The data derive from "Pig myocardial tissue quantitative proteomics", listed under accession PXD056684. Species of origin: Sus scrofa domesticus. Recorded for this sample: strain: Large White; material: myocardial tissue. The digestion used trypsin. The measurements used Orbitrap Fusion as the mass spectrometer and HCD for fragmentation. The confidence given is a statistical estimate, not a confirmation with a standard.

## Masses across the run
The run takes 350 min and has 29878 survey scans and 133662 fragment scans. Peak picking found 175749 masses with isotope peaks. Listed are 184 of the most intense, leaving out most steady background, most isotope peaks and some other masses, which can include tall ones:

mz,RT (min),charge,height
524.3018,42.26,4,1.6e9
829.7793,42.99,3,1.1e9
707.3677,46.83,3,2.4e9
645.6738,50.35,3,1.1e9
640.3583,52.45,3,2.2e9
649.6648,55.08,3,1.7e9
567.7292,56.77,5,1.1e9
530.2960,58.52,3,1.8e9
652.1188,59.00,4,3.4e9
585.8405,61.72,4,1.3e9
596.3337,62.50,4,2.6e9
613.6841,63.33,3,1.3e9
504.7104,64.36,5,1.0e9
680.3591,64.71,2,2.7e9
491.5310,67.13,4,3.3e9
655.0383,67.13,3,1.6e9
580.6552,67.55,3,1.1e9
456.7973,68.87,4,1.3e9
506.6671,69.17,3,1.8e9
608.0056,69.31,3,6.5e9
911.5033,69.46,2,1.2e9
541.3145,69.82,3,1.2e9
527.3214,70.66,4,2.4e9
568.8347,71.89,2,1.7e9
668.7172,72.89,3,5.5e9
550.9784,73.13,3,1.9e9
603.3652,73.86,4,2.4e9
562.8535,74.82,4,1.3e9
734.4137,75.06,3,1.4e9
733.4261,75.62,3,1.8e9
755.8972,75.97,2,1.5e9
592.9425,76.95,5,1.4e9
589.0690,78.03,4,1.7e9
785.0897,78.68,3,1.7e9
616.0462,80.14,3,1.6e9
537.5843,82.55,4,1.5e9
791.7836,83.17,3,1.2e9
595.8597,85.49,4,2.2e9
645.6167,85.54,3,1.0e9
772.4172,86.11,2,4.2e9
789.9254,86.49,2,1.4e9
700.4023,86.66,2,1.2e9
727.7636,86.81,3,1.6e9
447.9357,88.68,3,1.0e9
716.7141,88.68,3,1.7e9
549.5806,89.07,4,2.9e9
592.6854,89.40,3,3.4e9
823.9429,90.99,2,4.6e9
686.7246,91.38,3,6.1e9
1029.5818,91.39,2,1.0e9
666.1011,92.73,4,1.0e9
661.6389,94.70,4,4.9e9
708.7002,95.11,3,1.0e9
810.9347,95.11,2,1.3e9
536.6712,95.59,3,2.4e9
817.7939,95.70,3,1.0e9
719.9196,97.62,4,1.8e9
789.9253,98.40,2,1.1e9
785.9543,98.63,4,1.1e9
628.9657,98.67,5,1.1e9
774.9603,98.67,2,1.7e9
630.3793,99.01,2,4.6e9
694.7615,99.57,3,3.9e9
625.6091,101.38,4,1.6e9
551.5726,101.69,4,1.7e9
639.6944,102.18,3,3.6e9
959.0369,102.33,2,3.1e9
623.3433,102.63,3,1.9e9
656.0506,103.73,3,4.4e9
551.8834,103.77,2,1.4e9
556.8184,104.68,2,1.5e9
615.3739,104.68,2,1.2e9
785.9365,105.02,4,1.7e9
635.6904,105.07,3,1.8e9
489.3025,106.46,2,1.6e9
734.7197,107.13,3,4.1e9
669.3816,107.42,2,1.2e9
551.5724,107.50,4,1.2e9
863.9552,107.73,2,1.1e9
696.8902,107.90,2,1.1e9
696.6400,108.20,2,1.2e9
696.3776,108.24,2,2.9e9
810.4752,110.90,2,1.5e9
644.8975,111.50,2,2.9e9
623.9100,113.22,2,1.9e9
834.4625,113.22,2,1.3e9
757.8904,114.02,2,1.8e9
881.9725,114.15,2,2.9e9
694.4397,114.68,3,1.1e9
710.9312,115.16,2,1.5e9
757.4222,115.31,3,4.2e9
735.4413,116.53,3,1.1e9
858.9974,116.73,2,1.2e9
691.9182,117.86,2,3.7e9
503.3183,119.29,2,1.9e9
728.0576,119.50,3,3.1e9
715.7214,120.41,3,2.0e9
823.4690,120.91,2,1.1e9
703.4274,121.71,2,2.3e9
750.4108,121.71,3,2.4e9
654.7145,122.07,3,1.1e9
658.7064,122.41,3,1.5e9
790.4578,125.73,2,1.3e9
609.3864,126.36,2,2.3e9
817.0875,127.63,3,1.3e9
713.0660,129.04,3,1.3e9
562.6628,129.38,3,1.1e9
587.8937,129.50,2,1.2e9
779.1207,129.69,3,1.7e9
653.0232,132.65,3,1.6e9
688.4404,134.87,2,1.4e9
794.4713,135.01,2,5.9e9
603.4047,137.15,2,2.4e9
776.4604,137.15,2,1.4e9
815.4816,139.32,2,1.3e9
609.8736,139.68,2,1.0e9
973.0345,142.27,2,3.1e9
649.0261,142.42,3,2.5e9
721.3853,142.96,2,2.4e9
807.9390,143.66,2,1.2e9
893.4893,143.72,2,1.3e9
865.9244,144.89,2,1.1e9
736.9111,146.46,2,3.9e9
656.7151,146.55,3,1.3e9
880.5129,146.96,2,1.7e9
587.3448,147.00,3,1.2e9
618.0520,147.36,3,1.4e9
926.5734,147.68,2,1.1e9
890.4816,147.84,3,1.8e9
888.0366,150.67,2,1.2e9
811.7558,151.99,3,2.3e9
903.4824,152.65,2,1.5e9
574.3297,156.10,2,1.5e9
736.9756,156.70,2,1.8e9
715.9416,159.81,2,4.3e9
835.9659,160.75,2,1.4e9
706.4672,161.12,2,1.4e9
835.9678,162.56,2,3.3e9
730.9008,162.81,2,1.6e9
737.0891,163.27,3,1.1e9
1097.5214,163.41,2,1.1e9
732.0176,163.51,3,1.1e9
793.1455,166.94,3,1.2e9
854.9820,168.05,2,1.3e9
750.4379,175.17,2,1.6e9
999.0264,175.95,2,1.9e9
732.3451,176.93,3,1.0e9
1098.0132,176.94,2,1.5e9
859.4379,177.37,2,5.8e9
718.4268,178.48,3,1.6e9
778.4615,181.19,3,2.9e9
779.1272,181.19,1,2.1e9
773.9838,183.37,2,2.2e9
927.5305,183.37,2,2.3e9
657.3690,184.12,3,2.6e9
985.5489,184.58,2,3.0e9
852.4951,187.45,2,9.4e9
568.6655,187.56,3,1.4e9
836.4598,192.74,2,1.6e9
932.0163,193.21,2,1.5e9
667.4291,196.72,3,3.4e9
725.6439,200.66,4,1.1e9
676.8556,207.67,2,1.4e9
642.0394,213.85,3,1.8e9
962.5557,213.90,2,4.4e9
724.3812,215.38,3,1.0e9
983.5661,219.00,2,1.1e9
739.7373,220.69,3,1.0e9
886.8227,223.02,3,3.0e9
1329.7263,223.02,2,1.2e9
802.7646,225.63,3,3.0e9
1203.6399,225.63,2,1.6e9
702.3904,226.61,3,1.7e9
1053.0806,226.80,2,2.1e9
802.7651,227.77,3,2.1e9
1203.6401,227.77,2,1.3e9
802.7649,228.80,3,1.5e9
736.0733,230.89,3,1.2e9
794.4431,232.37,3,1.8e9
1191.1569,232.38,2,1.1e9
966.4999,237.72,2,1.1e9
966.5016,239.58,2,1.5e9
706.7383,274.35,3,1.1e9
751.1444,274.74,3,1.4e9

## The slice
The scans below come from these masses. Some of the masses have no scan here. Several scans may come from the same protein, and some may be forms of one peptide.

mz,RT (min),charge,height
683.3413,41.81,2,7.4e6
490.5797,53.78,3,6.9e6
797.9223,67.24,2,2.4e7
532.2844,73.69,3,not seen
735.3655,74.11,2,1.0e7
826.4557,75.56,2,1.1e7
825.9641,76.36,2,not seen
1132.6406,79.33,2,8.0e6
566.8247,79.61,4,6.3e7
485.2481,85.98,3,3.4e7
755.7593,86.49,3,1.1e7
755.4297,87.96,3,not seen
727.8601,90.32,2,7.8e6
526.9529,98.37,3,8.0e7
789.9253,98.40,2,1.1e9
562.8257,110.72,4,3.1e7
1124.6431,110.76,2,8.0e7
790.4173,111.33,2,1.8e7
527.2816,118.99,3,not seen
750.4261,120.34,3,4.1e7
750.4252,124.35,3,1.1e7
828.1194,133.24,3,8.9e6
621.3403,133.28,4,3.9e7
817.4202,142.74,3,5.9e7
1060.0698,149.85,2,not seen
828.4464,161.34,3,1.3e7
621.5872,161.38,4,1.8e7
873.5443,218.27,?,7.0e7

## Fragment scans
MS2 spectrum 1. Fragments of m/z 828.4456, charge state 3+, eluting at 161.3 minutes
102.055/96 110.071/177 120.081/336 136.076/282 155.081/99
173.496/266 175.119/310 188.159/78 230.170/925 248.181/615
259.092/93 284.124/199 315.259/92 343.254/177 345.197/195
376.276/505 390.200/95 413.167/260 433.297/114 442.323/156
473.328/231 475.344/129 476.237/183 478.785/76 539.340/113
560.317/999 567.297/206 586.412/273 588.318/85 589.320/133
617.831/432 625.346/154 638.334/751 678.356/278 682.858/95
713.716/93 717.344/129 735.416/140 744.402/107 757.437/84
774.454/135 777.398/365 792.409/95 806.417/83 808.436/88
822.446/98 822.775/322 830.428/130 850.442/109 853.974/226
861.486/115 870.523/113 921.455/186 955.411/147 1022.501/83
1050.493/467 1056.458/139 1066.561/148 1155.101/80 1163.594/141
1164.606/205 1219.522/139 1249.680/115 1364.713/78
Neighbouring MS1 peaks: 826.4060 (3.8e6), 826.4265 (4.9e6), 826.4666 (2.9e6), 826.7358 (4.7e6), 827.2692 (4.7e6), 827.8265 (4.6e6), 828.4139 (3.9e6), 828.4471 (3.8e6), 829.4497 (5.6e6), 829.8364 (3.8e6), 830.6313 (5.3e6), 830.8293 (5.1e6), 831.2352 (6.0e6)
Best match: [TMT6plex]-DGFIDK[TMT6plex]N[Deamidated]DLRDTFAALGR - good, 85%
Fragment annotation: 120.081 -> imm(F), 175.119 -> y1, 230.170 -> intact tag, 345.197 -> b1, 560.317 -> y10 2+, 588.318 -> int. DK[TMT6plex]N[Deamidated], 617.831 -> y11 2+, 625.346 -> b7 2+, 682.858 -> b8 2+, 713.716 -> y17 3+, 735.416 -> y7, 777.398 -> b5, 822.446 -> prec-H2O 3+, 822.775 -> prec-NH3 3+, 850.442 -> y8, 853.974 -> y13 2+, 1249.680 -> b7, 1364.713 -> b8

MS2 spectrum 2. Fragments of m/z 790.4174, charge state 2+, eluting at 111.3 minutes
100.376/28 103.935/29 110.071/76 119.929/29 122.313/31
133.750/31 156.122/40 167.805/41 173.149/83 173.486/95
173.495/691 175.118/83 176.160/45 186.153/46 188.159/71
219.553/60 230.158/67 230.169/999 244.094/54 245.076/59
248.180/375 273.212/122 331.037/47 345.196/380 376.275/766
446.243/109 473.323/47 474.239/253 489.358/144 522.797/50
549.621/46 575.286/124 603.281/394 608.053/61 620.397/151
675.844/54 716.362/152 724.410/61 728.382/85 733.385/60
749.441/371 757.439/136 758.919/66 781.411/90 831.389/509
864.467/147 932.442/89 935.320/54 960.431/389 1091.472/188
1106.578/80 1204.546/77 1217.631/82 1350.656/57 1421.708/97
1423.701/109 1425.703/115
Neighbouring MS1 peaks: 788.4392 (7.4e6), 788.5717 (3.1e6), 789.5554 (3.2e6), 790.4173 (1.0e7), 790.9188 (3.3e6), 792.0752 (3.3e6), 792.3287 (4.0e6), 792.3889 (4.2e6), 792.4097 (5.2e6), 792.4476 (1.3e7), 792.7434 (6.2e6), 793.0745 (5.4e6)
Best match: [TMT6plex]-N[Deamidated]EEIDEMIK[TMT6plex] - firm, 99%
Fragment annotation: 230.169 -> intact tag, 245.076 -> int. DE, 345.196 -> b1, 376.275 -> y1, 446.243 -> a2, 474.239 -> b2, 489.358 -> y2, 575.286 -> a3, 603.281 -> b3, 620.397 -> y3, 716.362 -> b4, 749.441 -> y4, 781.411 -> prec-H2O 2+, 831.389 -> b5, 864.467 -> y5, 932.442 -> a6, 960.431 -> b6, 1091.472 -> b7, 1204.546 -> b8, 1217.631 -> y8-H2O

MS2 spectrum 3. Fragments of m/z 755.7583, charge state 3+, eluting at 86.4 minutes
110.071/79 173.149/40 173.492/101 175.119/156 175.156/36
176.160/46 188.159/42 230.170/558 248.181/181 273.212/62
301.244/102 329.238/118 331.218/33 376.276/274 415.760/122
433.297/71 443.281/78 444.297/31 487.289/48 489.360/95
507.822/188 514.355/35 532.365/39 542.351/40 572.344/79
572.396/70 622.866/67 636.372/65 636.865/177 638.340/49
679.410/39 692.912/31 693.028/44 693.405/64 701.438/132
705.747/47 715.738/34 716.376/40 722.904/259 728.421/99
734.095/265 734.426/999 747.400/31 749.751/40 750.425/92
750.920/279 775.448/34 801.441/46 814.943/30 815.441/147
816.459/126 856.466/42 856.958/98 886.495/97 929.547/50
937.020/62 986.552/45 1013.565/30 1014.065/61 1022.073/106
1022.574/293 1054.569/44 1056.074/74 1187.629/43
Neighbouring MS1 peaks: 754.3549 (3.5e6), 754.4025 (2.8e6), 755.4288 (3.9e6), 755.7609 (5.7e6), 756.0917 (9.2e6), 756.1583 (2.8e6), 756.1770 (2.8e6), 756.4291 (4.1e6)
Best match: [TMT6plex]-VNVK[TMT6plex]N[Deamidated]EEIDEM[Oxidation]IK[TMT6plex] - firm, 99%
Fragment annotation: 230.170 -> intact tag, 301.244 -> a1, 329.238 -> b1, 376.276 -> y1, 443.281 -> b2, 489.360 -> y2, 507.822 -> b5 2+, 514.355 -> a3, 542.351 -> b3, 572.344 -> b6 2+, 572.396 -> y3-CH4SO, 636.865 -> b7 2+, 693.405 -> b8 2+, 701.438 -> y4-CH4SO, 734.426 -> prec-CH4SO 3+, 749.751 -> prec-H2O 3+, 750.920 -> b9 2+, 815.441 -> b10 2+, 929.547 -> y6-CH4SO, 1187.629 -> y8-CH4SO

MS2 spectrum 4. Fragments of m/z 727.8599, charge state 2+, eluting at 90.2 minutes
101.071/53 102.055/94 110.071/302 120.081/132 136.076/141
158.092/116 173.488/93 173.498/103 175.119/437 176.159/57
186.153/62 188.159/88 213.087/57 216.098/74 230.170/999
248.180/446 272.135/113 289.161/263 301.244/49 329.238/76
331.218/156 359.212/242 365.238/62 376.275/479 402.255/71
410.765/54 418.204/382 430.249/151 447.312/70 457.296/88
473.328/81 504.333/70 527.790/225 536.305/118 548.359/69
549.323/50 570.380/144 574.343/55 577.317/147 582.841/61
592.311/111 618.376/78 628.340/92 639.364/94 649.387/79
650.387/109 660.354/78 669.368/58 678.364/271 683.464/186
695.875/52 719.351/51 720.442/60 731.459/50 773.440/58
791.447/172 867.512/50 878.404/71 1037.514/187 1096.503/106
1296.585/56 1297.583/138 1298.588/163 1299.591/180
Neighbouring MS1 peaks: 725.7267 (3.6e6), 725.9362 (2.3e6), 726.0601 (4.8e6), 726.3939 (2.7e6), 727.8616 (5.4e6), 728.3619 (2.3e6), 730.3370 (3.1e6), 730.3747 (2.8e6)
Best match: [TMT6plex]-EAFTIMDQ[Deamidated]NR - good, 90% / [TMT6plex]-EAFTLMDQ[Deamidated]NR - speculative, 5%
Fragment annotation (first sequence): 102.055 -> imm(E), 120.081 -> imm(F), 158.092 -> y1-NH3, 175.119 -> y1, 230.170 -> intact tag, 272.135 -> y2-NH3, 289.161 -> y2, 331.218 -> a1, 359.212 -> b1, 402.255 -> a2, 418.204 -> y3, 430.249 -> b2, 549.323 -> a3, 577.317 -> b3, 660.354 -> b4-H2O, 678.364 -> b4, 719.351 -> prec-NH3 2+, 773.440 -> b5-H2O, 791.447 -> b5, 878.404 -> y7, 1037.514 -> b7, 1096.503 -> y9

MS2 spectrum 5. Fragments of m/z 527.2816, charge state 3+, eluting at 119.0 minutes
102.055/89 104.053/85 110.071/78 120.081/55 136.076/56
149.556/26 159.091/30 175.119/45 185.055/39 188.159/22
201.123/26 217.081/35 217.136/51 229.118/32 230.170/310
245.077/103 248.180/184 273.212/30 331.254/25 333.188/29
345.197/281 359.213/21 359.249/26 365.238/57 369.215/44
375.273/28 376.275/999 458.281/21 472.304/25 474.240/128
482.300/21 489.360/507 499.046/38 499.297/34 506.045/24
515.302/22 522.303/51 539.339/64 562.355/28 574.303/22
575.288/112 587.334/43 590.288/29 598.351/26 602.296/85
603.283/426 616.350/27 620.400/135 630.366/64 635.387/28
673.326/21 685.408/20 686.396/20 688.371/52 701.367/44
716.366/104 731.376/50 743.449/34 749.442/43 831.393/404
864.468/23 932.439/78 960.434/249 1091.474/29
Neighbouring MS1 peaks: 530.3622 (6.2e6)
Same neutral mass as scan 2, at another charge, but 8 min later. Shared peaks include scan 2's b5, b6, b7, y1, y2, y3, y4 and y5.
Best match: [TMT6plex]-N[Deamidated]EEIDEMIK[TMT6plex] - firm, 99%
Fragment annotation: 102.055 -> imm(E), 104.053 -> imm(M), 201.123 -> int. ID-CO, 217.081 -> int. DE-CO, 229.118 -> int. ID, 230.170 -> intact tag, 245.077 -> int. DE, 345.197 -> b1, 359.249 -> y1-NH3, 376.275 -> y1, 474.240 -> b2, 489.360 -> y2, 575.288 -> a3, 603.283 -> b3, 620.400 -> y3, 688.371 -> a4, 716.366 -> b4, 749.442 -> y4, 831.393 -> b5, 864.468 -> y5, 932.439 -> a6, 960.434 -> b6, 1091.474 -> b7

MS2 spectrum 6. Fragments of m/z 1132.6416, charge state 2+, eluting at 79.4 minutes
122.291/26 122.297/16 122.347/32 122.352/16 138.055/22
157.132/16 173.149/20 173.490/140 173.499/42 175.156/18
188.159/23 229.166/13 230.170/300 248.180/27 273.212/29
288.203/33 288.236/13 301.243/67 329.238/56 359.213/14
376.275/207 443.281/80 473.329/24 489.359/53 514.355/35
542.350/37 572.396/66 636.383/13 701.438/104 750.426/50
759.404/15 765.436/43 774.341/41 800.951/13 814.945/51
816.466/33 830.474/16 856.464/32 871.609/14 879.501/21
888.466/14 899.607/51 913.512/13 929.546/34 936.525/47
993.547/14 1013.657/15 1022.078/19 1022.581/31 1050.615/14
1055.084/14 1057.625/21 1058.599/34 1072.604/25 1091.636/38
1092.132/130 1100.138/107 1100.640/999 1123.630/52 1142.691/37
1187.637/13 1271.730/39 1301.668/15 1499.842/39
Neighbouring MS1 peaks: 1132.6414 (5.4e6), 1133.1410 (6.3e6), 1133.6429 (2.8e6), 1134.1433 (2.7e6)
Compared with scan 3, this peptide measures about 0.98 Da lighter. The peaks in common include that scan's b1, b2, b3, y1 and y2. Moved by the same mass, divided by the ion's charge: that scan's b9 2+ to 750.426, b10 2+ to 814.945.
Best match: [TMT6plex]-VNVK[TMT6plex]NEEIDEM[Oxidation]IK[TMT6plex] - firm, 99%
Fragment annotation: 230.170 -> intact tag, 301.243 -> a1, 329.238 -> b1, 376.275 -> y1, 443.281 -> b2, 489.359 -> y2, 514.355 -> a3, 542.350 -> b3, 572.396 -> y3-CH4SO, 701.438 -> y4-CH4SO, 750.426 -> b9 2+, 765.436 -> y4, 814.945 -> b10 2+, 816.466 -> y5-CH4SO, 871.609 -> a4, 888.466 -> b11 2+, 899.607 -> b4, 929.546 -> y6-CH4SO, 993.547 -> y6, 1013.657 -> b5, 1100.640 -> prec-CH4SO 2+, 1123.630 -> prec-H2O 2+, 1142.691 -> b6, 1187.637 -> y8-CH4SO, 1271.730 -> b7, 1301.668 -> y9-CH4SO, 1499.842 -> b9

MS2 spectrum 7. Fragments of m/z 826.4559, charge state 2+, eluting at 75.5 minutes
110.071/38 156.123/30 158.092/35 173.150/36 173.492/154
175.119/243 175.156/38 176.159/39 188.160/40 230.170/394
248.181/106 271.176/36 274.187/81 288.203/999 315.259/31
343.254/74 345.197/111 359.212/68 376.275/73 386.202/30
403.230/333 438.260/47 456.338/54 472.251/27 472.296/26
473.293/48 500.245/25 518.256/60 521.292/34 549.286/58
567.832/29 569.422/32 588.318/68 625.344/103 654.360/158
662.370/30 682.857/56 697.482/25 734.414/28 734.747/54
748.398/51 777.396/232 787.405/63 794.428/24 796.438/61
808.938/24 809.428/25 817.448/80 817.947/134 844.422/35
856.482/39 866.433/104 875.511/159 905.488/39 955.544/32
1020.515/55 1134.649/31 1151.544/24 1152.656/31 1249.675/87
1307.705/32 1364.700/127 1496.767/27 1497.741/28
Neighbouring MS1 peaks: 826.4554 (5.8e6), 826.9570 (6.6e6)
Compared with scan 1, the neutral mass is about 831.42 Da lighter. The peaks in common include scan 1's b1, b5, b7, b7 2+, b8, b8 2+ and y1. Moved by the same mass, divided by the ion's charge: that scan's y13 2+ to 438.260 (y5 2+ here).
Best match: [TMT6plex]-DGFIDK[TMT6plex]N[Deamidated]DLR - firm, 99%
Fragment annotation: 158.092 -> y1-NH3, 175.119 -> y1, 230.170 -> intact tag, 271.176 -> y2-NH3, 288.203 -> y2, 345.197 -> b1, 386.202 -> y3-NH3, 403.230 -> y3, 438.260 -> y5 2+, 473.293 -> int. DK[TMT6plex], 500.245 -> y4-H2O, 518.256 -> y4, 521.292 -> a3, 549.286 -> b3, 567.832 -> b6 2+, 588.318 -> int. DK[TMT6plex]N[Deamidated], 625.344 -> b7 2+, 654.360 -> y9 2+, 662.370 -> b4, 682.857 -> b8 2+, 777.396 -> b5, 817.448 -> prec-H2O 2+, 817.947 -> prec-NH3 2+, 875.511 -> y5, 1134.649 -> b6, 1249.675 -> b7, 1307.705 -> y9, 1364.700 -> b8

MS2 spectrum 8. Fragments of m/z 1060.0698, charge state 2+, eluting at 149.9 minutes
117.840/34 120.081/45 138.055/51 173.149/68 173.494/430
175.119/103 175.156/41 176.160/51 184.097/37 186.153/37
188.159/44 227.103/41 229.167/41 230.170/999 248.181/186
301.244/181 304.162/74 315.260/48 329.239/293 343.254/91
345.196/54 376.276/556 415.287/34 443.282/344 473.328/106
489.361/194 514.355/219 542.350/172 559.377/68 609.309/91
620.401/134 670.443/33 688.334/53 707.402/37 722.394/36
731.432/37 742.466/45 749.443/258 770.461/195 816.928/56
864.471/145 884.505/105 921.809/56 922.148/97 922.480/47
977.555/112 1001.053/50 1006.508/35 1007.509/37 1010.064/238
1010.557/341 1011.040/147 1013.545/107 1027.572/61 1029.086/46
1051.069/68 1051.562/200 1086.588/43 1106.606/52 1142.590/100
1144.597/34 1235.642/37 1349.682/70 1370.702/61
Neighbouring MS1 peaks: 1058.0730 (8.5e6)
Compared with scan 6, the neutral mass is about 145.14 Da lighter. Recurring here: scan 6's b1, b2, b3, y1 and y2.
Best match: [TMT6plex]-VNVK[Succinyl]NEEIDEMIK[TMT6plex] - good, 90%
Fragment annotation: 230.170 -> intact tag, 301.244 -> a1, 329.239 -> b1, 376.276 -> y1, 415.287 -> a2, 443.282 -> b2, 489.361 -> y2, 514.355 -> a3, 542.350 -> b3, 620.401 -> y3, 731.432 -> y4-H2O, 742.466 -> a4, 749.443 -> y4, 770.461 -> b4, 864.471 -> y5, 884.505 -> b5, 977.555 -> y6, 1013.545 -> b6, 1051.069 -> prec-H2O 2+, 1051.562 -> prec-NH3 2+, 1106.606 -> y7, 1142.590 -> b7, 1235.642 -> y8, 1349.682 -> y9, 1370.702 -> b9

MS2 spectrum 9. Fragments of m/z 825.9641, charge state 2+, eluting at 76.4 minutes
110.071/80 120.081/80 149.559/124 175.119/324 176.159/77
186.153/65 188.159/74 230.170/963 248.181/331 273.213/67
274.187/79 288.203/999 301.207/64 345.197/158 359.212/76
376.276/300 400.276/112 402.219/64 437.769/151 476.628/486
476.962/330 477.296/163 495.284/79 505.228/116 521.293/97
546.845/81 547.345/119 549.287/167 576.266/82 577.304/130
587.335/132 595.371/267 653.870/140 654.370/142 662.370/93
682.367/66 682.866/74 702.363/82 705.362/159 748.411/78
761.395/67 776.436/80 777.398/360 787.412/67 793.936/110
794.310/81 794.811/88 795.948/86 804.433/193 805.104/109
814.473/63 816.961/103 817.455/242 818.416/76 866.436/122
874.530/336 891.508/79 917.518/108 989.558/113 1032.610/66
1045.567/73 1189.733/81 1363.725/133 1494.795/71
Against scan 7, the neutral mass is about 0.98 Da lighter. Recurring here: that scan's b1, b3, b4, b5, y1 and y2. Moved by the same mass, divided by the ion's charge: scan 7's b8 to 1363.725, b8 2+ to 682.367, y5 to 874.530, y5 2+ to 437.769, y9 2+ to 653.870.
Best match: [TMT6plex]-DGFIDK[TMT6plex]NDLR - firm, 99%
Fragment annotation: 120.081 -> imm(F), 175.119 -> y1, 230.170 -> intact tag, 288.203 -> y2, 345.197 -> b1, 402.219 -> b2, 437.769 -> y5 2+, 495.284 -> y6 2+, 521.293 -> a3, 549.287 -> b3, 587.335 -> int. DK[TMT6plex]N, 653.870 -> y9 2+, 654.370 -> y9 2+ isotope, 662.370 -> b4, 682.367 -> b8 2+, 682.866 -> b8 2+ isotope, 702.363 -> int. DK[TMT6plex]ND, 777.398 -> b5, 816.961 -> prec-H2O 2+, 817.455 -> prec-NH3 2+, 874.530 -> y5, 989.558 -> y6, 1363.725 -> b8

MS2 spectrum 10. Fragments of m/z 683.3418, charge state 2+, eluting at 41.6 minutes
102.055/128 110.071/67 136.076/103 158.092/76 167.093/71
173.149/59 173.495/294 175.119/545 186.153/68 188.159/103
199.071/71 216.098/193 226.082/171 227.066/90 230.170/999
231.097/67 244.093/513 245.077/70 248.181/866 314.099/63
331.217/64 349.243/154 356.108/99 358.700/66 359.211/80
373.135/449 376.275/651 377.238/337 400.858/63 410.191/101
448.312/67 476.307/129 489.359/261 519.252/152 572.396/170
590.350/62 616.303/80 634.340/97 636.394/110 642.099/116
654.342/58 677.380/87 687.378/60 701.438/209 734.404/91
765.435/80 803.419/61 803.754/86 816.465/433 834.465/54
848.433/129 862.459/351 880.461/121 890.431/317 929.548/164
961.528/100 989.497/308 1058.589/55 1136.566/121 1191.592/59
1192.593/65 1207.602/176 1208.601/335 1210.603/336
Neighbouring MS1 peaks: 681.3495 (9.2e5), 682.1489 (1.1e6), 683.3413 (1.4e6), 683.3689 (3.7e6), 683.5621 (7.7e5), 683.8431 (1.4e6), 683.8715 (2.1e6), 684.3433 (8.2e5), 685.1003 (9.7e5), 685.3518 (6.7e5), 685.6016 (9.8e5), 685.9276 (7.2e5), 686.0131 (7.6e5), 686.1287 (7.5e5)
Against scan 6, this peptide measures about 898.60 Da lighter. The peaks in common include that scan's y1, y2 and y4. Moved by the same mass: scan 6's b6 to 244.093 (b2 here), b7 to 373.135 (b3 here).
Best match: NEEIDEM[Oxidation]IK[TMT6plex] - firm, 99%
Fragment annotation: 102.055 -> imm(E), 216.098 -> a2, 226.082 -> b2-H2O, 227.066 -> b2-NH3, 230.170 -> intact tag, 244.093 -> b2, 356.108 -> b3-NH3, 373.135 -> b3, 376.275 -> y1, 489.359 -> y2, 572.396 -> y3-CH4SO, 636.394 -> y3, 701.438 -> y4-CH4SO, 765.435 -> y4, 816.465 -> y5-CH4SO, 862.459 -> y5-H2O, 880.461 -> y5, 929.548 -> y6-CH4SO, 1058.589 -> y7-CH4SO

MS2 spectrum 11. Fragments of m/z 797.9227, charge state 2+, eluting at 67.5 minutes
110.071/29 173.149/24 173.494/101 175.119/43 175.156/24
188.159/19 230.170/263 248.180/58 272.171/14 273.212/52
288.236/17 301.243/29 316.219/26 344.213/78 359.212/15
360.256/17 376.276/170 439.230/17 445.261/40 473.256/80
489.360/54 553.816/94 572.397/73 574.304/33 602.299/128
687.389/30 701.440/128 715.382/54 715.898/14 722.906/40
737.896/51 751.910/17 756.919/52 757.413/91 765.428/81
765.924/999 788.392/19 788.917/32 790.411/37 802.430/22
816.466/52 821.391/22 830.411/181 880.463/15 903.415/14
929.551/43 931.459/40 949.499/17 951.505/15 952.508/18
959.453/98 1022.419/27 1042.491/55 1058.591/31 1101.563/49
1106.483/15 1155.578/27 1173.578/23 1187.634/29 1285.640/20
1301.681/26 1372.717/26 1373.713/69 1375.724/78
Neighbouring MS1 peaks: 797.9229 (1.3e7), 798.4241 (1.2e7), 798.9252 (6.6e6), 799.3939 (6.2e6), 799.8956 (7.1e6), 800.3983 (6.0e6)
Against scan 10, the neutral mass is about 229.16 Da heavier. Recurring here: that scan's y1, y2 and y5. Moved by the same mass: that scan's b2 to 473.256, b3 to 602.299.
Best match: [TMT6plex]-NEEIDEM[Oxidation]IK[TMT6plex] - firm, 99%
Fragment annotation: 230.170 -> intact tag, 316.219 -> a1, 344.213 -> b1, 376.276 -> y1, 445.261 -> a2, 473.256 -> b2, 489.360 -> y2, 572.397 -> y3-CH4SO, 574.304 -> a3, 602.299 -> b3, 687.389 -> a4, 701.440 -> y4-CH4SO, 715.382 -> b4, 765.924 -> prec-CH4SO 2+, 788.917 -> prec-H2O 2+, 816.466 -> y5-CH4SO, 830.411 -> b5, 880.463 -> y5, 929.551 -> y6-CH4SO, 931.459 -> a6, 959.453 -> b6, 1042.491 -> b7-CH4SO, 1058.591 -> y7-CH4SO, 1106.483 -> b7, 1155.578 -> b8-CH4SO, 1187.634 -> y8-CH4SO

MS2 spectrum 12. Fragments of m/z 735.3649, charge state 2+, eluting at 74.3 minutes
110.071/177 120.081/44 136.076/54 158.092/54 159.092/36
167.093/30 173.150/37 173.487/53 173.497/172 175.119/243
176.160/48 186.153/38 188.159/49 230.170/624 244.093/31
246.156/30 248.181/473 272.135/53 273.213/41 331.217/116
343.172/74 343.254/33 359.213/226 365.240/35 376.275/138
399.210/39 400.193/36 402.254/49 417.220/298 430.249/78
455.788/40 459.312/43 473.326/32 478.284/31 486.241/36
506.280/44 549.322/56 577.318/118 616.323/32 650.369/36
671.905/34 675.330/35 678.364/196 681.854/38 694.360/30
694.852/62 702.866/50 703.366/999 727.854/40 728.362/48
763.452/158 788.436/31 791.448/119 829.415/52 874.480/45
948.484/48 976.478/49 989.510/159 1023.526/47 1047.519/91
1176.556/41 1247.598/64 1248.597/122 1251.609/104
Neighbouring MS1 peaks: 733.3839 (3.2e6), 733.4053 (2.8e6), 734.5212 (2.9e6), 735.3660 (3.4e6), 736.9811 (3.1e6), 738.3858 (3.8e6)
Compared with scan 4, this peptide measures about 15.01 Da heavier. Recurring here: that scan's b1, b2, b3, b4, b5 and y1.
Best match: [TMT6plex]-EAFTIM[Oxidation]DQNR - good, 90% / [TMT6plex]-EAFTLM[Oxidation]DQNR - speculative, 5%
Fragment annotation (first sequence): 120.081 -> imm(F), 158.092 -> y1-NH3, 175.119 -> y1, 230.170 -> intact tag, 272.135 -> y2-NH3, 331.217 -> a1, 359.213 -> b1, 399.210 -> y3-H2O, 400.193 -> y3-NH3, 402.254 -> a2, 417.220 -> y3, 430.249 -> b2, 549.322 -> a3, 577.318 -> b3, 650.369 -> a4, 678.364 -> b4, 703.366 -> prec-CH4SO 2+, 763.452 -> a5, 791.448 -> b5, 829.415 -> y7-CH4SO, 976.478 -> y8-CH4SO, 989.510 -> b7-CH4SO, 1047.519 -> y9-CH4SO

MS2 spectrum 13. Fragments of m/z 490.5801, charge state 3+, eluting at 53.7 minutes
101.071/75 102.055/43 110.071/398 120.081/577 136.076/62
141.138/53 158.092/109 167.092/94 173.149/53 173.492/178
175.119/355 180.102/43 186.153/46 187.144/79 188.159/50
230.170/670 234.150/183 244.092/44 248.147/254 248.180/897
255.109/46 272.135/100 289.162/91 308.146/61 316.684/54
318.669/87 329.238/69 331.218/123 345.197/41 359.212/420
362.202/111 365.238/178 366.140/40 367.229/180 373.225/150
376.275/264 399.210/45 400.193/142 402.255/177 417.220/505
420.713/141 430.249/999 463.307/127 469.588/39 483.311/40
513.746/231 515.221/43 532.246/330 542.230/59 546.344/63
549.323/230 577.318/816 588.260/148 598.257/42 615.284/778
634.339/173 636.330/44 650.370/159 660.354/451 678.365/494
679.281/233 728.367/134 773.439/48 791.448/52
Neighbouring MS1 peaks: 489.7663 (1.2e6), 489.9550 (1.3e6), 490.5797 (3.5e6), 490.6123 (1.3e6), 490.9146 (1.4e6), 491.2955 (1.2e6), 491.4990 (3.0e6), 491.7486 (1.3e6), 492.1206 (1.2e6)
Same neutral mass as scan 12, in a different charge state, but 21 min earlier. The peaks in common include scan 12's b1, b2, b3, b4, b5, y1 and y3.
Best match: [TMT6plex]-EAFTIM[Oxidation]DQNR - good, 90% / [TMT6plex]-EAFTLM[Oxidation]DQNR - speculative, 5%
Fragment annotation (first sequence): 101.071 -> imm(Q), 102.055 -> imm(E), 120.081 -> imm(F), 158.092 -> y1-NH3, 175.119 -> y1, 230.170 -> intact tag, 244.092 -> int. DQ, 272.135 -> y2-NH3, 289.162 -> y2, 331.218 -> a1, 359.212 -> b1, 399.210 -> y3-H2O, 400.193 -> y3-NH3, 402.255 -> a2, 417.220 -> y3, 430.249 -> b2, 515.221 -> y4-NH3, 532.246 -> y4, 549.323 -> a3, 577.318 -> b3, 615.284 -> y5-CH4SO, 650.370 -> a4, 660.354 -> b4-H2O, 678.365 -> b4, 679.281 -> y5, 728.367 -> y6-CH4SO, 773.439 -> b5-H2O, 791.448 -> b5

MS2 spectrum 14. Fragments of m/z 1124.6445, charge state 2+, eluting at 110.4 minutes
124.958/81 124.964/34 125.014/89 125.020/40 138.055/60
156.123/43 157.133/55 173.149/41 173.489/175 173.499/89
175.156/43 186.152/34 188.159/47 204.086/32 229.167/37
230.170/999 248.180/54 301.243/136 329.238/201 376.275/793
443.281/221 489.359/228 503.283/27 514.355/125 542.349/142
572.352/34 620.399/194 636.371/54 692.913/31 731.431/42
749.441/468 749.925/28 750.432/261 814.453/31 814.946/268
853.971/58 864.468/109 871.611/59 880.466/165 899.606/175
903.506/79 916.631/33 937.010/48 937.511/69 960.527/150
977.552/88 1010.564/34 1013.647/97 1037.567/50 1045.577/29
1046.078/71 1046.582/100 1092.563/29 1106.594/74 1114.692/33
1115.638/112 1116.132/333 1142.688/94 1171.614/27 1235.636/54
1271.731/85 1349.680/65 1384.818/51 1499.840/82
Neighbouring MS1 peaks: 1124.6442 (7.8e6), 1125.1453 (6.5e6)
Against scan 6, the neutral mass is about 15.99 Da lighter. Recurring here: scan 6's b5, b6, b7, b9, b9 2+, b10 2+, y1 and y2. Moved by the same mass, divided by the ion's charge: scan 6's b11 2+ to 880.466, y4 to 749.441, y6 to 977.552.
Best match: [TMT6plex]-VNVK[TMT6plex]NEEIDEMIK[TMT6plex] - firm, 99%
Fragment annotation: 230.170 -> intact tag, 301.243 -> a1, 329.238 -> b1, 376.275 -> y1, 443.281 -> b2, 489.359 -> y2, 514.355 -> a3, 542.349 -> b3, 620.399 -> y3, 636.371 -> b7 2+, 692.913 -> b8 2+, 731.431 -> y4-H2O, 749.441 -> y4, 750.432 -> b9 2+, 814.946 -> b10 2+, 853.971 -> y10 2+, 864.468 -> y5, 871.611 -> a4, 880.466 -> b11 2+, 899.606 -> b4, 903.506 -> y11 2+, 937.010 -> b12 2+, 937.511 -> b12 2+ isotope, 960.527 -> y12 2+, 977.552 -> y6, 1013.647 -> b5, 1106.594 -> y7, 1114.692 -> a6, 1115.638 -> prec-H2O 2+, 1116.132 -> prec-NH3 2+, 1142.688 -> b6, 1235.636 -> y8, 1271.731 -> b7, 1349.680 -> y9, 1384.818 -> b8, 1499.840 -> b9

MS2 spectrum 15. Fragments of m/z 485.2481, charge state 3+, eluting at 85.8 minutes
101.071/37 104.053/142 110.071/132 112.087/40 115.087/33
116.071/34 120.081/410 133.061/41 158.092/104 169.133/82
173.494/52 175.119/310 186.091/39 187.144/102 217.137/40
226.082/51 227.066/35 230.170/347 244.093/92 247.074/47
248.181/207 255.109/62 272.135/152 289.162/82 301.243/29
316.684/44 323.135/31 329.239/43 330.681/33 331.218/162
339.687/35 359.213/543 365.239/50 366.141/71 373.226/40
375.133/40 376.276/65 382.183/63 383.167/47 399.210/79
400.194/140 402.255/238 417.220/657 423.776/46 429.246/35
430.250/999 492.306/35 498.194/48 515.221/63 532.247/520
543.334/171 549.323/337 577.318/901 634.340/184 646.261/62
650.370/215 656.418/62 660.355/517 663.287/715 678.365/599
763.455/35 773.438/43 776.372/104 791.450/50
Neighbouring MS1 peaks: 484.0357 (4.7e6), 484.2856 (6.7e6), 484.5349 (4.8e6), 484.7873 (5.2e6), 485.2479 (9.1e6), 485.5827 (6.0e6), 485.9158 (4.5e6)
Relative to scan 4, this peptide measures about 0.98 Da lighter. Recurring here: that scan's b1, b2, b3, b4, b5, y1 and y2. Shifted by that mass: that scan's y3 to 417.220.
Best match: [TMT6plex]-EAFTIMDQNR - good, 90% / [TMT6plex]-EAFTLMDQNR - speculative, 5%
Fragment annotation (first sequence): 101.071 -> imm(Q), 104.053 -> imm(M), 112.087 -> imm(R-NH3), 120.081 -> imm(F), 158.092 -> y1-NH3, 175.119 -> y1, 230.170 -> intact tag, 244.093 -> int. DQ, 247.074 -> int. MD, 272.135 -> y2-NH3, 289.162 -> y2, 331.218 -> a1, 359.213 -> b1, 375.133 -> int. MDQ, 399.210 -> y3-H2O, 400.194 -> y3-NH3, 402.255 -> a2, 417.220 -> y3, 430.250 -> b2, 515.221 -> y4-NH3, 532.247 -> y4, 549.323 -> a3, 577.318 -> b3, 646.261 -> y5-NH3, 650.370 -> a4, 660.355 -> b4-H2O, 663.287 -> y5, 678.365 -> b4, 763.455 -> a5, 773.438 -> b5-H2O, 776.372 -> y6, 791.450 -> b5

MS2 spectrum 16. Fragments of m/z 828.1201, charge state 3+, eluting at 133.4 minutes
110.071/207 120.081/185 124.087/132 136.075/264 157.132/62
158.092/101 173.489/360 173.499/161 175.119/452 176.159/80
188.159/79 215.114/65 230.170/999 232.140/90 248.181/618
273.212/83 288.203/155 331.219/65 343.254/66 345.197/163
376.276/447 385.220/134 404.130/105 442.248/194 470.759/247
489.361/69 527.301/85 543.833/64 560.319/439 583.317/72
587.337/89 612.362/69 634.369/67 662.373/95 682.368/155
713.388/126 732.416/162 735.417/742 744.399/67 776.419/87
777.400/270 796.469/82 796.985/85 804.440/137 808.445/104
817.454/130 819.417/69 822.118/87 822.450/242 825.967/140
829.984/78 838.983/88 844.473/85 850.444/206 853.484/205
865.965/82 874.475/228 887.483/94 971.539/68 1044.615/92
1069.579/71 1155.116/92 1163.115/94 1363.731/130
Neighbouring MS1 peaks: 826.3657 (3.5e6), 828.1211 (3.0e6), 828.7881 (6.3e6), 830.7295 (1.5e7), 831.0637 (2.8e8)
Relative to scan 1, this peptide measures about 0.98 Da lighter. Recurring here: that scan's b1, b5, y1, y7, y8 and y10 2+. Moved by the same mass, divided by the ion's charge: that scan's b8 to 1363.731, b8 2+ to 682.368, y13 2+ to 853.484, y17 3+ to 713.388.
Best match: [TMT6plex]-DGFIDK[TMT6plex]NDLRDTFAALGR - firm, 99%
Fragment annotation: 120.081 -> imm(F), 158.092 -> y1-NH3, 175.119 -> y1, 215.114 -> y2-NH3, 230.170 -> intact tag, 232.140 -> y2, 345.197 -> b1, 385.220 -> int. DLR, 560.319 -> y10 2+, 587.337 -> int. DK[TMT6plex]N, 634.369 -> y6, 662.373 -> b4, 682.368 -> b8 2+, 713.388 -> y17 3+, 735.417 -> y7, 777.400 -> b5, 808.445 -> b10-NH3 2+, 822.118 -> prec-H2O 3+, 822.450 -> prec-NH3 3+, 844.473 -> y13-H2O 2+, 850.444 -> y8, 853.484 -> y13 2+, 865.965 -> b11-NH3 2+, 874.475 -> b11 2+, 1069.579 -> b15 2+, 1363.731 -> b8

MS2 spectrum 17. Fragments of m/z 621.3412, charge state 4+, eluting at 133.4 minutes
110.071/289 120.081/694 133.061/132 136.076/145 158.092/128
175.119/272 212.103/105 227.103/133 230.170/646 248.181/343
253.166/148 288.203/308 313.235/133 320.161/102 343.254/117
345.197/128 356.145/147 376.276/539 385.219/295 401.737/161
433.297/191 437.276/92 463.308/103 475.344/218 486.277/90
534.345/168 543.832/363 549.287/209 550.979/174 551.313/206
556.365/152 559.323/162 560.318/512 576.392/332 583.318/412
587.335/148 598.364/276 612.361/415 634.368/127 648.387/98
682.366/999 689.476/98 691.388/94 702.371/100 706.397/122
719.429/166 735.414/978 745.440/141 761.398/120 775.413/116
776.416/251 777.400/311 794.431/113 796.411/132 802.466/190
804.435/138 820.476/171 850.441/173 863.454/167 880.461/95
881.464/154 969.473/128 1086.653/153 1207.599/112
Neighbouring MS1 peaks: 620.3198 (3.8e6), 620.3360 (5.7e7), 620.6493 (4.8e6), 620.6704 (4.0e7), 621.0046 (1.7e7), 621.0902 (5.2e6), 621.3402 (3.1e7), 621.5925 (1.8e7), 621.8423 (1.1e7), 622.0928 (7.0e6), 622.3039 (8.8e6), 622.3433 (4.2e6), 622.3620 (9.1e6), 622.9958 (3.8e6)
The same neutral mass as scan 16, in a different charge state and at about the same time. Shared peaks include scan 16's b1, b5, b8 2+, y1, y6, y7, y8 and y10 2+.
Best match: [TMT6plex]-DGFIDK[TMT6plex]NDLRDTFAALGR - good, 90%
Fragment annotation: 120.081 -> imm(F), 158.092 -> y1-NH3, 175.119 -> y1, 230.170 -> intact tag, 320.161 -> int. TFA, 345.197 -> b1, 385.219 -> int. DLR, 549.287 -> b3, 551.313 -> y10-H2O 2+, 559.323 -> b6-NH3 2+, 560.318 -> y10 2+, 583.318 -> b11 3+, 587.335 -> int. DK[TMT6plex]N, 634.368 -> y6, 682.366 -> b8 2+, 735.414 -> y7, 777.400 -> b5, 850.441 -> y8
Another precursor seems to contribute: [TMT6plex]-LTFDSSFSPNTGK[TMT6plex] [z=3] - 376.276 -> y1, 433.297 -> y2, 534.345 -> y3, 648.387 -> y4, 706.397 -> b4, 745.440 -> y5, 880.461 -> b6

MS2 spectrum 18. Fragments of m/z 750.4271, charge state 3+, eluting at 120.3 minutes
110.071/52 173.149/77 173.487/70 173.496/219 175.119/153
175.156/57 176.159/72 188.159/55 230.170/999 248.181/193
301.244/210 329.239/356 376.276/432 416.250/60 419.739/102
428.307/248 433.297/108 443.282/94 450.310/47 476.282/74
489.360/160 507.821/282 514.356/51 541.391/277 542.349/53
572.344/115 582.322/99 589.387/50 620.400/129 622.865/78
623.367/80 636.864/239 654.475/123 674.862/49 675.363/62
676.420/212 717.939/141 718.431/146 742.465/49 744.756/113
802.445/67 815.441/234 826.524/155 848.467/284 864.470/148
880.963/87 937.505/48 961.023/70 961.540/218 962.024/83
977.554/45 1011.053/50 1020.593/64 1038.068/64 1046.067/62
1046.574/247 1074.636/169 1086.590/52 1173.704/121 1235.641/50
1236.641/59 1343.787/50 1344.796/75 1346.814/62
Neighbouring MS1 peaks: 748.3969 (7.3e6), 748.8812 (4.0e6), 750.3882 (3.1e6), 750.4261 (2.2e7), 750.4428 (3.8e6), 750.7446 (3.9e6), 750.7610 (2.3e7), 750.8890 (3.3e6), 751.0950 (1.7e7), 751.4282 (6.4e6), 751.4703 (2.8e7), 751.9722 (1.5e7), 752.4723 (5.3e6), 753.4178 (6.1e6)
Compared with scan 14, the neutral mass is about 0.99 Da heavier. Recurring here: that scan's b2, b3, y1, y2, y3, y5, y6 and y8. Moved by the same mass, divided by the ion's charge: that scan's b7 2+ to 636.864, b10 2+ to 815.441, b11 2+ to 880.963, b12 2+ to 937.505, y12 2+ to 961.023.
Best match: [TMT6plex]-VNVK[TMT6plex]N[Deamidated]EEIDEMIK[TMT6plex] - firm, 99%
Fragment annotation: 230.170 -> intact tag, 301.244 -> a1, 329.239 -> b1, 376.276 -> y1, 443.282 -> b2, 450.310 -> b4 2+, 489.360 -> y2, 507.821 -> b5 2+, 514.356 -> a3, 542.349 -> b3, 572.344 -> b6 2+, 620.400 -> y3, 636.864 -> b7 2+, 744.756 -> prec-NH3 3+, 815.441 -> b10 2+, 864.470 -> y5, 880.963 -> b11 2+, 937.505 -> b12 2+, 961.023 -> y12 2+, 977.554 -> y6, 1235.641 -> y8, 1236.641 -> y8 isotope

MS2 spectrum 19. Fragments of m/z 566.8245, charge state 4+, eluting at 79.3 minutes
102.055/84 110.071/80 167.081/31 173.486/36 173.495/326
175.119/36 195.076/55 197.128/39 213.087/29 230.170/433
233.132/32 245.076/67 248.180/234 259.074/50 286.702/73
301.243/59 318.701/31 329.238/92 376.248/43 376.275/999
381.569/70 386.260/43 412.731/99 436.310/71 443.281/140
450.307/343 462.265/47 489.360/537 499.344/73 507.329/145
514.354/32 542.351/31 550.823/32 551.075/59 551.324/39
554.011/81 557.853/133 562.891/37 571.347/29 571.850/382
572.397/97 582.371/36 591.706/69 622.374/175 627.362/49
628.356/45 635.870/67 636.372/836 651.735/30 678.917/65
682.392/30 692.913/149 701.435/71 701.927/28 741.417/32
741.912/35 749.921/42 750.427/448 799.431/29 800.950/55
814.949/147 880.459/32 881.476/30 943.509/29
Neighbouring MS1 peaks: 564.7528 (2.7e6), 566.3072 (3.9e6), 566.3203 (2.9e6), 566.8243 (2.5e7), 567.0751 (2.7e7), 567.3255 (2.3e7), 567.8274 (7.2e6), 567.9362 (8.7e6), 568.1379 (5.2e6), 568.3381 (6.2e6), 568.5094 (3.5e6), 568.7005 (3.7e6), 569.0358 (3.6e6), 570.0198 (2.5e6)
Same neutral mass as scan 6, in a different charge state and at about the same time. The peaks in common include that scan's b1, b2, b3, b9 2+, b10 2+, y1 and y2.
Best match: [TMT6plex]-VNVK[TMT6plex]NEEIDEM[Oxidation]IK[TMT6plex] - firm, 99%
Fragment annotation: 102.055 -> imm(E), 230.170 -> intact tag, 245.076 -> int. DE, 286.702 -> y3-CH4SO 2+, 301.243 -> a1, 318.701 -> y3 2+, 329.238 -> b1, 376.275 -> y1, 443.281 -> b2, 450.307 -> b4 2+, 489.360 -> y2, 507.329 -> b5 2+, 514.354 -> a3, 542.351 -> b3, 550.823 -> prec-CH4SO 4+, 551.075 -> prec-CH4SO 4+ isotope, 551.324 -> prec-CH4SO 4+ 2nd isotope, 571.850 -> b6 2+, 572.397 -> y3-CH4SO, 627.362 -> b7-H2O 2+, 636.372 -> b7 2+, 692.913 -> b8 2+, 701.435 -> y4-CH4SO, 741.417 -> b9-H2O 2+, 741.912 -> b9-NH3 2+, 750.427 -> b9 2+, 814.949 -> b10 2+, 880.459 -> y5

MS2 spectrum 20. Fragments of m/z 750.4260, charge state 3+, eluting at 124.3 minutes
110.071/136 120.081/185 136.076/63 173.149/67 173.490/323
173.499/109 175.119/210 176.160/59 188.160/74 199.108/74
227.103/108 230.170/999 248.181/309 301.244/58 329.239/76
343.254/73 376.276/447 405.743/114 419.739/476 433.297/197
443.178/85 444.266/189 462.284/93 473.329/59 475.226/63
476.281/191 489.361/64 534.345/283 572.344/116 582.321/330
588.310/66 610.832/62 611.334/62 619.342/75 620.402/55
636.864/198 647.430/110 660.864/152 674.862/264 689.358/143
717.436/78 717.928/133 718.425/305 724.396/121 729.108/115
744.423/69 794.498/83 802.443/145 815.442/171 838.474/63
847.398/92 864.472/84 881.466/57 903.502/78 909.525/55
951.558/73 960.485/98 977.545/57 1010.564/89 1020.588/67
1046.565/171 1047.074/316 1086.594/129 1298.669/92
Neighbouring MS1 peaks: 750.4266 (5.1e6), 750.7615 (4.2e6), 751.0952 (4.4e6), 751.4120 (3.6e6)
The same precursor as scan 18, but 4 min later. A modification may sit on another residue here, which would move the fragments between the two sites. Shared peaks include scan 18's b1, b6 2+, b7 2+, b10 2+, y1, y2, y3 and y5.
Best match: [TMT6plex]-VN[Deamidated]VK[TMT6plex]NEEIDEMIK[TMT6plex] - firm, 98%
Fragment annotation: 230.170 -> intact tag, 301.244 -> a1, 329.239 -> b1, 376.276 -> y1, 444.266 -> b2, 489.361 -> y2, 572.344 -> b6 2+, 620.402 -> y3, 636.864 -> b7 2+, 744.423 -> prec-H2O 3+, 815.442 -> b10 2+, 864.472 -> y5, 903.502 -> y11 2+

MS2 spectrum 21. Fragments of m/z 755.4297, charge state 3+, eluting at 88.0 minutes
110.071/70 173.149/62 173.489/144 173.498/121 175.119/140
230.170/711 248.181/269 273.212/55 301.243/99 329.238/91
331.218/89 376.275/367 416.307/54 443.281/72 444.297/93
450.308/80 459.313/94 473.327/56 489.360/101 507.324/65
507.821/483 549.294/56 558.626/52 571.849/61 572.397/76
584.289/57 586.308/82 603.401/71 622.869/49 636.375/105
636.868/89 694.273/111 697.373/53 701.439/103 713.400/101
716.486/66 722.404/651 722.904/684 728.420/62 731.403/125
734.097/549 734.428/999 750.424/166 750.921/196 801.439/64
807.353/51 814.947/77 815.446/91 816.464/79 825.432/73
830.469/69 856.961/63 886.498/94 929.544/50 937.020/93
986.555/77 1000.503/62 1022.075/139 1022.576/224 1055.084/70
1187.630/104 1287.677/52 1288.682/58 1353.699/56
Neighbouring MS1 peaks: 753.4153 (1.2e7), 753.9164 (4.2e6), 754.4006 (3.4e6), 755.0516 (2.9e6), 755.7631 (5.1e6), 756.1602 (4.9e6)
The same neutral mass as scan 6, at another charge, but 9 min later. Shared peaks include scan 6's b1, b2, b9 2+, b10 2+, y1 and y2.
Best match: [TMT6plex]-VNVK[TMT6plex]NEEIDEM[Oxidation]IK[TMT6plex] - good, 90%
Fragment annotation: 230.170 -> intact tag, 301.243 -> a1, 329.238 -> b1, 376.275 -> y1, 443.281 -> b2, 450.308 -> b4 2+, 489.360 -> y2, 507.324 -> b5 2+, 571.849 -> b6 2+, 572.397 -> y3-CH4SO, 636.375 -> b7 2+, 701.439 -> y4-CH4SO, 734.097 -> prec-CH4SO 3+, 734.428 -> prec-CH4SO 3+ isotope, 750.424 -> b9 2+, 750.921 -> b9 2+ isotope, 814.947 -> b10 2+, 815.446 -> b10 2+ isotope, 816.464 -> y5-CH4SO, 929.544 -> y6-CH4SO, 1187.630 -> y8-CH4SO

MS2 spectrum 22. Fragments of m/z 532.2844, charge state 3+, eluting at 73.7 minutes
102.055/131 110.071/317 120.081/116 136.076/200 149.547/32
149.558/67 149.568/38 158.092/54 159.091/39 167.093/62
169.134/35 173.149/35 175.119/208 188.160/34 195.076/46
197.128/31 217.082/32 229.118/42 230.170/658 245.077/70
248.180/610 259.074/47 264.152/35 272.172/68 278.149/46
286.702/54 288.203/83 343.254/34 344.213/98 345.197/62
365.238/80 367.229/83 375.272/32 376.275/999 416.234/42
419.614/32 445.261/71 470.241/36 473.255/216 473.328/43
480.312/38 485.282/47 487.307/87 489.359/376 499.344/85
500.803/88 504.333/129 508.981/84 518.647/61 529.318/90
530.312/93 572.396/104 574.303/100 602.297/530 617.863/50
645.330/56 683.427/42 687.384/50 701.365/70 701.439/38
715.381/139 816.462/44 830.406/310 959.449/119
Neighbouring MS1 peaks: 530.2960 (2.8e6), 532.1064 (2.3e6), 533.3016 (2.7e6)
Same neutral mass as scan 11, at another charge, but 6 min later. Recurring here: scan 11's b1, b2, b3, b4, b5, b6, y1 and y2.
Best match: [TMT6plex]-NEEIDEM[Oxidation]IK[TMT6plex] - firm, 99%
Fragment annotation: 102.055 -> imm(E), 230.170 -> intact tag, 344.213 -> b1, 376.275 -> y1, 445.261 -> a2, 473.255 -> b2, 489.359 -> y2, 572.396 -> y3-CH4SO, 574.303 -> a3, 602.297 -> b3, 687.384 -> a4, 701.439 -> y4-CH4SO, 715.381 -> b4, 816.462 -> y5-CH4SO, 830.406 -> b5, 959.449 -> b6

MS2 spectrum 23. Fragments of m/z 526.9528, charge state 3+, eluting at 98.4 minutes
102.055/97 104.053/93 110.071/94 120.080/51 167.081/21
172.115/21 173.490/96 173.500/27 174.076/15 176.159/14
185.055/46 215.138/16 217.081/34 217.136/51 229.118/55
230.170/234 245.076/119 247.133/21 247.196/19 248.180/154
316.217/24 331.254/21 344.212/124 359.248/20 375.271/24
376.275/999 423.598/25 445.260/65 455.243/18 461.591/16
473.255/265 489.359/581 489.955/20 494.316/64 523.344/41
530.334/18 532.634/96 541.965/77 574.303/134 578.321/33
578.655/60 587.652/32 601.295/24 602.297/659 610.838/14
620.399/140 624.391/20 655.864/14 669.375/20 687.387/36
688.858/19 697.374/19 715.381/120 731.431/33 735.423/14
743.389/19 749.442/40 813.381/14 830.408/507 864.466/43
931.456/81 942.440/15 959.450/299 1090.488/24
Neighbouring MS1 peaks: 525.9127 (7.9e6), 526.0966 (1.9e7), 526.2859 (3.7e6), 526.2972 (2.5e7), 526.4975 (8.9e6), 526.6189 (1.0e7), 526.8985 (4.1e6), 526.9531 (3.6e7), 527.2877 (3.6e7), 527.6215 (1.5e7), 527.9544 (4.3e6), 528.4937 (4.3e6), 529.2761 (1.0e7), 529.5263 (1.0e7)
Compared with scan 2, this peptide measures about 0.98 Da lighter. Recurring here: scan 2's y1, y2, y3, y4 and y5. Moved by the same mass: scan 2's b1 to 344.212, b2 to 473.255, b3 to 602.297, b4 to 715.381, b5 to 830.408.
Best match: [TMT6plex]-NEEIDEMIK[TMT6plex] - firm, 99%
Fragment annotation: 102.055 -> imm(E), 104.053 -> imm(M), 217.081 -> int. DE-CO, 229.118 -> int. ID, 230.170 -> intact tag, 245.076 -> int. DE, 316.217 -> a1, 344.212 -> b1, 359.248 -> y1-NH3, 376.275 -> y1, 445.260 -> a2, 455.243 -> b2-H2O, 473.255 -> b2, 489.359 -> y2, 574.303 -> a3, 602.297 -> b3, 620.399 -> y3, 687.387 -> a4, 697.374 -> b4-H2O, 715.381 -> b4, 731.431 -> y4-H2O, 749.442 -> y4, 813.381 -> b5-NH3, 830.408 -> b5, 864.466 -> y5, 931.456 -> a6, 959.450 -> b6, 1090.488 -> b7

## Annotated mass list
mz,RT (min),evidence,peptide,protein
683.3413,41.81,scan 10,NEEIDEM[Oxidation]IK[TMT6plex],MYL2
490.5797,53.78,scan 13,[TMT6plex]-EAFTIM[Oxidation]DQNR,MYL2
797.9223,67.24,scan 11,[TMT6plex]-NEEIDEM[Oxidation]IK[TMT6plex],MYL2
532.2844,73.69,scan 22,[TMT6plex]-NEEIDEM[Oxidation]IK[TMT6plex],MYL2
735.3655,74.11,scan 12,[TMT6plex]-EAFTIM[Oxidation]DQNR,MYL2
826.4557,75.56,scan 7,[TMT6plex]-DGFIDK[TMT6plex]N[Deamidated]DLR,MYL2
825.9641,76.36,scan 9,[TMT6plex]-DGFIDK[TMT6plex]NDLR,MYL2
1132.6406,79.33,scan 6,[TMT6plex]-VNVK[TMT6plex]NEEIDEM[Oxidation]IK[TMT6plex],MYL2
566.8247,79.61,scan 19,[TMT6plex]-VNVK[TMT6plex]NEEIDEM[Oxidation]IK[TMT6plex],MYL2
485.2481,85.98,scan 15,[TMT6plex]-EAFTIMDQNR,MYL2
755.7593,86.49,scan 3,[TMT6plex]-VNVK[TMT6plex]N[Deamidated]EEIDEM[Oxidation]IK[TMT6plex],MYL2
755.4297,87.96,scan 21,[TMT6plex]-VNVK[TMT6plex]NEEIDEM[Oxidation]IK[TMT6plex],MYL2
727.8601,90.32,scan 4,[TMT6plex]-EAFTIMDQ[Deamidated]NR,MYL2
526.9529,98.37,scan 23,[TMT6plex]-NEEIDEMIK[TMT6plex],MYL2
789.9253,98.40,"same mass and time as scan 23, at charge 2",[TMT6plex]-NEEIDEMIK[TMT6plex],MYL2
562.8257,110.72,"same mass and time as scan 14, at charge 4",[TMT6plex]-VNVK[TMT6plex]NEEIDEMIK[TMT6plex],MYL2
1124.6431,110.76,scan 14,[TMT6plex]-VNVK[TMT6plex]NEEIDEMIK[TMT6plex],MYL2
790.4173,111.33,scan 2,[TMT6plex]-N[Deamidated]EEIDEMIK[TMT6plex],MYL2
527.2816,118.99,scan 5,[TMT6plex]-N[Deamidated]EEIDEMIK[TMT6plex],MYL2
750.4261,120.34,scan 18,[TMT6plex]-VNVK[TMT6plex]N[Deamidated]EEIDEMIK[TMT6plex],MYL2
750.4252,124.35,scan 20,[TMT6plex]-VN[Deamidated]VK[TMT6plex]NEEIDEMIK[TMT6plex],MYL2
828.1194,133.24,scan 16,[TMT6plex]-DGFIDK[TMT6plex]NDLRDTFAALGR,MYL2
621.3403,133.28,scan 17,[TMT6plex]-DGFIDK[TMT6plex]NDLRDTFAALGR,MYL2
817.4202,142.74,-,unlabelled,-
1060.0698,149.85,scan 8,[TMT6plex]-VNVK[Succinyl]NEEIDEMIK[TMT6plex],MYL2
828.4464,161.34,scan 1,[TMT6plex]-DGFIDK[TMT6plex]N[Deamidated]DLRDTFAALGR,MYL2
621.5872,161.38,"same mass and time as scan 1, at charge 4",[TMT6plex]-DGFIDK[TMT6plex]N[Deamidated]DLRDTFAALGR,MYL2
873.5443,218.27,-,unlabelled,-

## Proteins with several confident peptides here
- Scans 1, 2, 3, 4, 5, 6, 7, 8, 9, 10, 11, 12, 13, 14, 15, 16, 17, 18, 19, 20, 21, 22 and 23: 5 peptides of MYL2 (MYL2, Q8MHY0). These scans cover residues 31-71 of its 166 residues.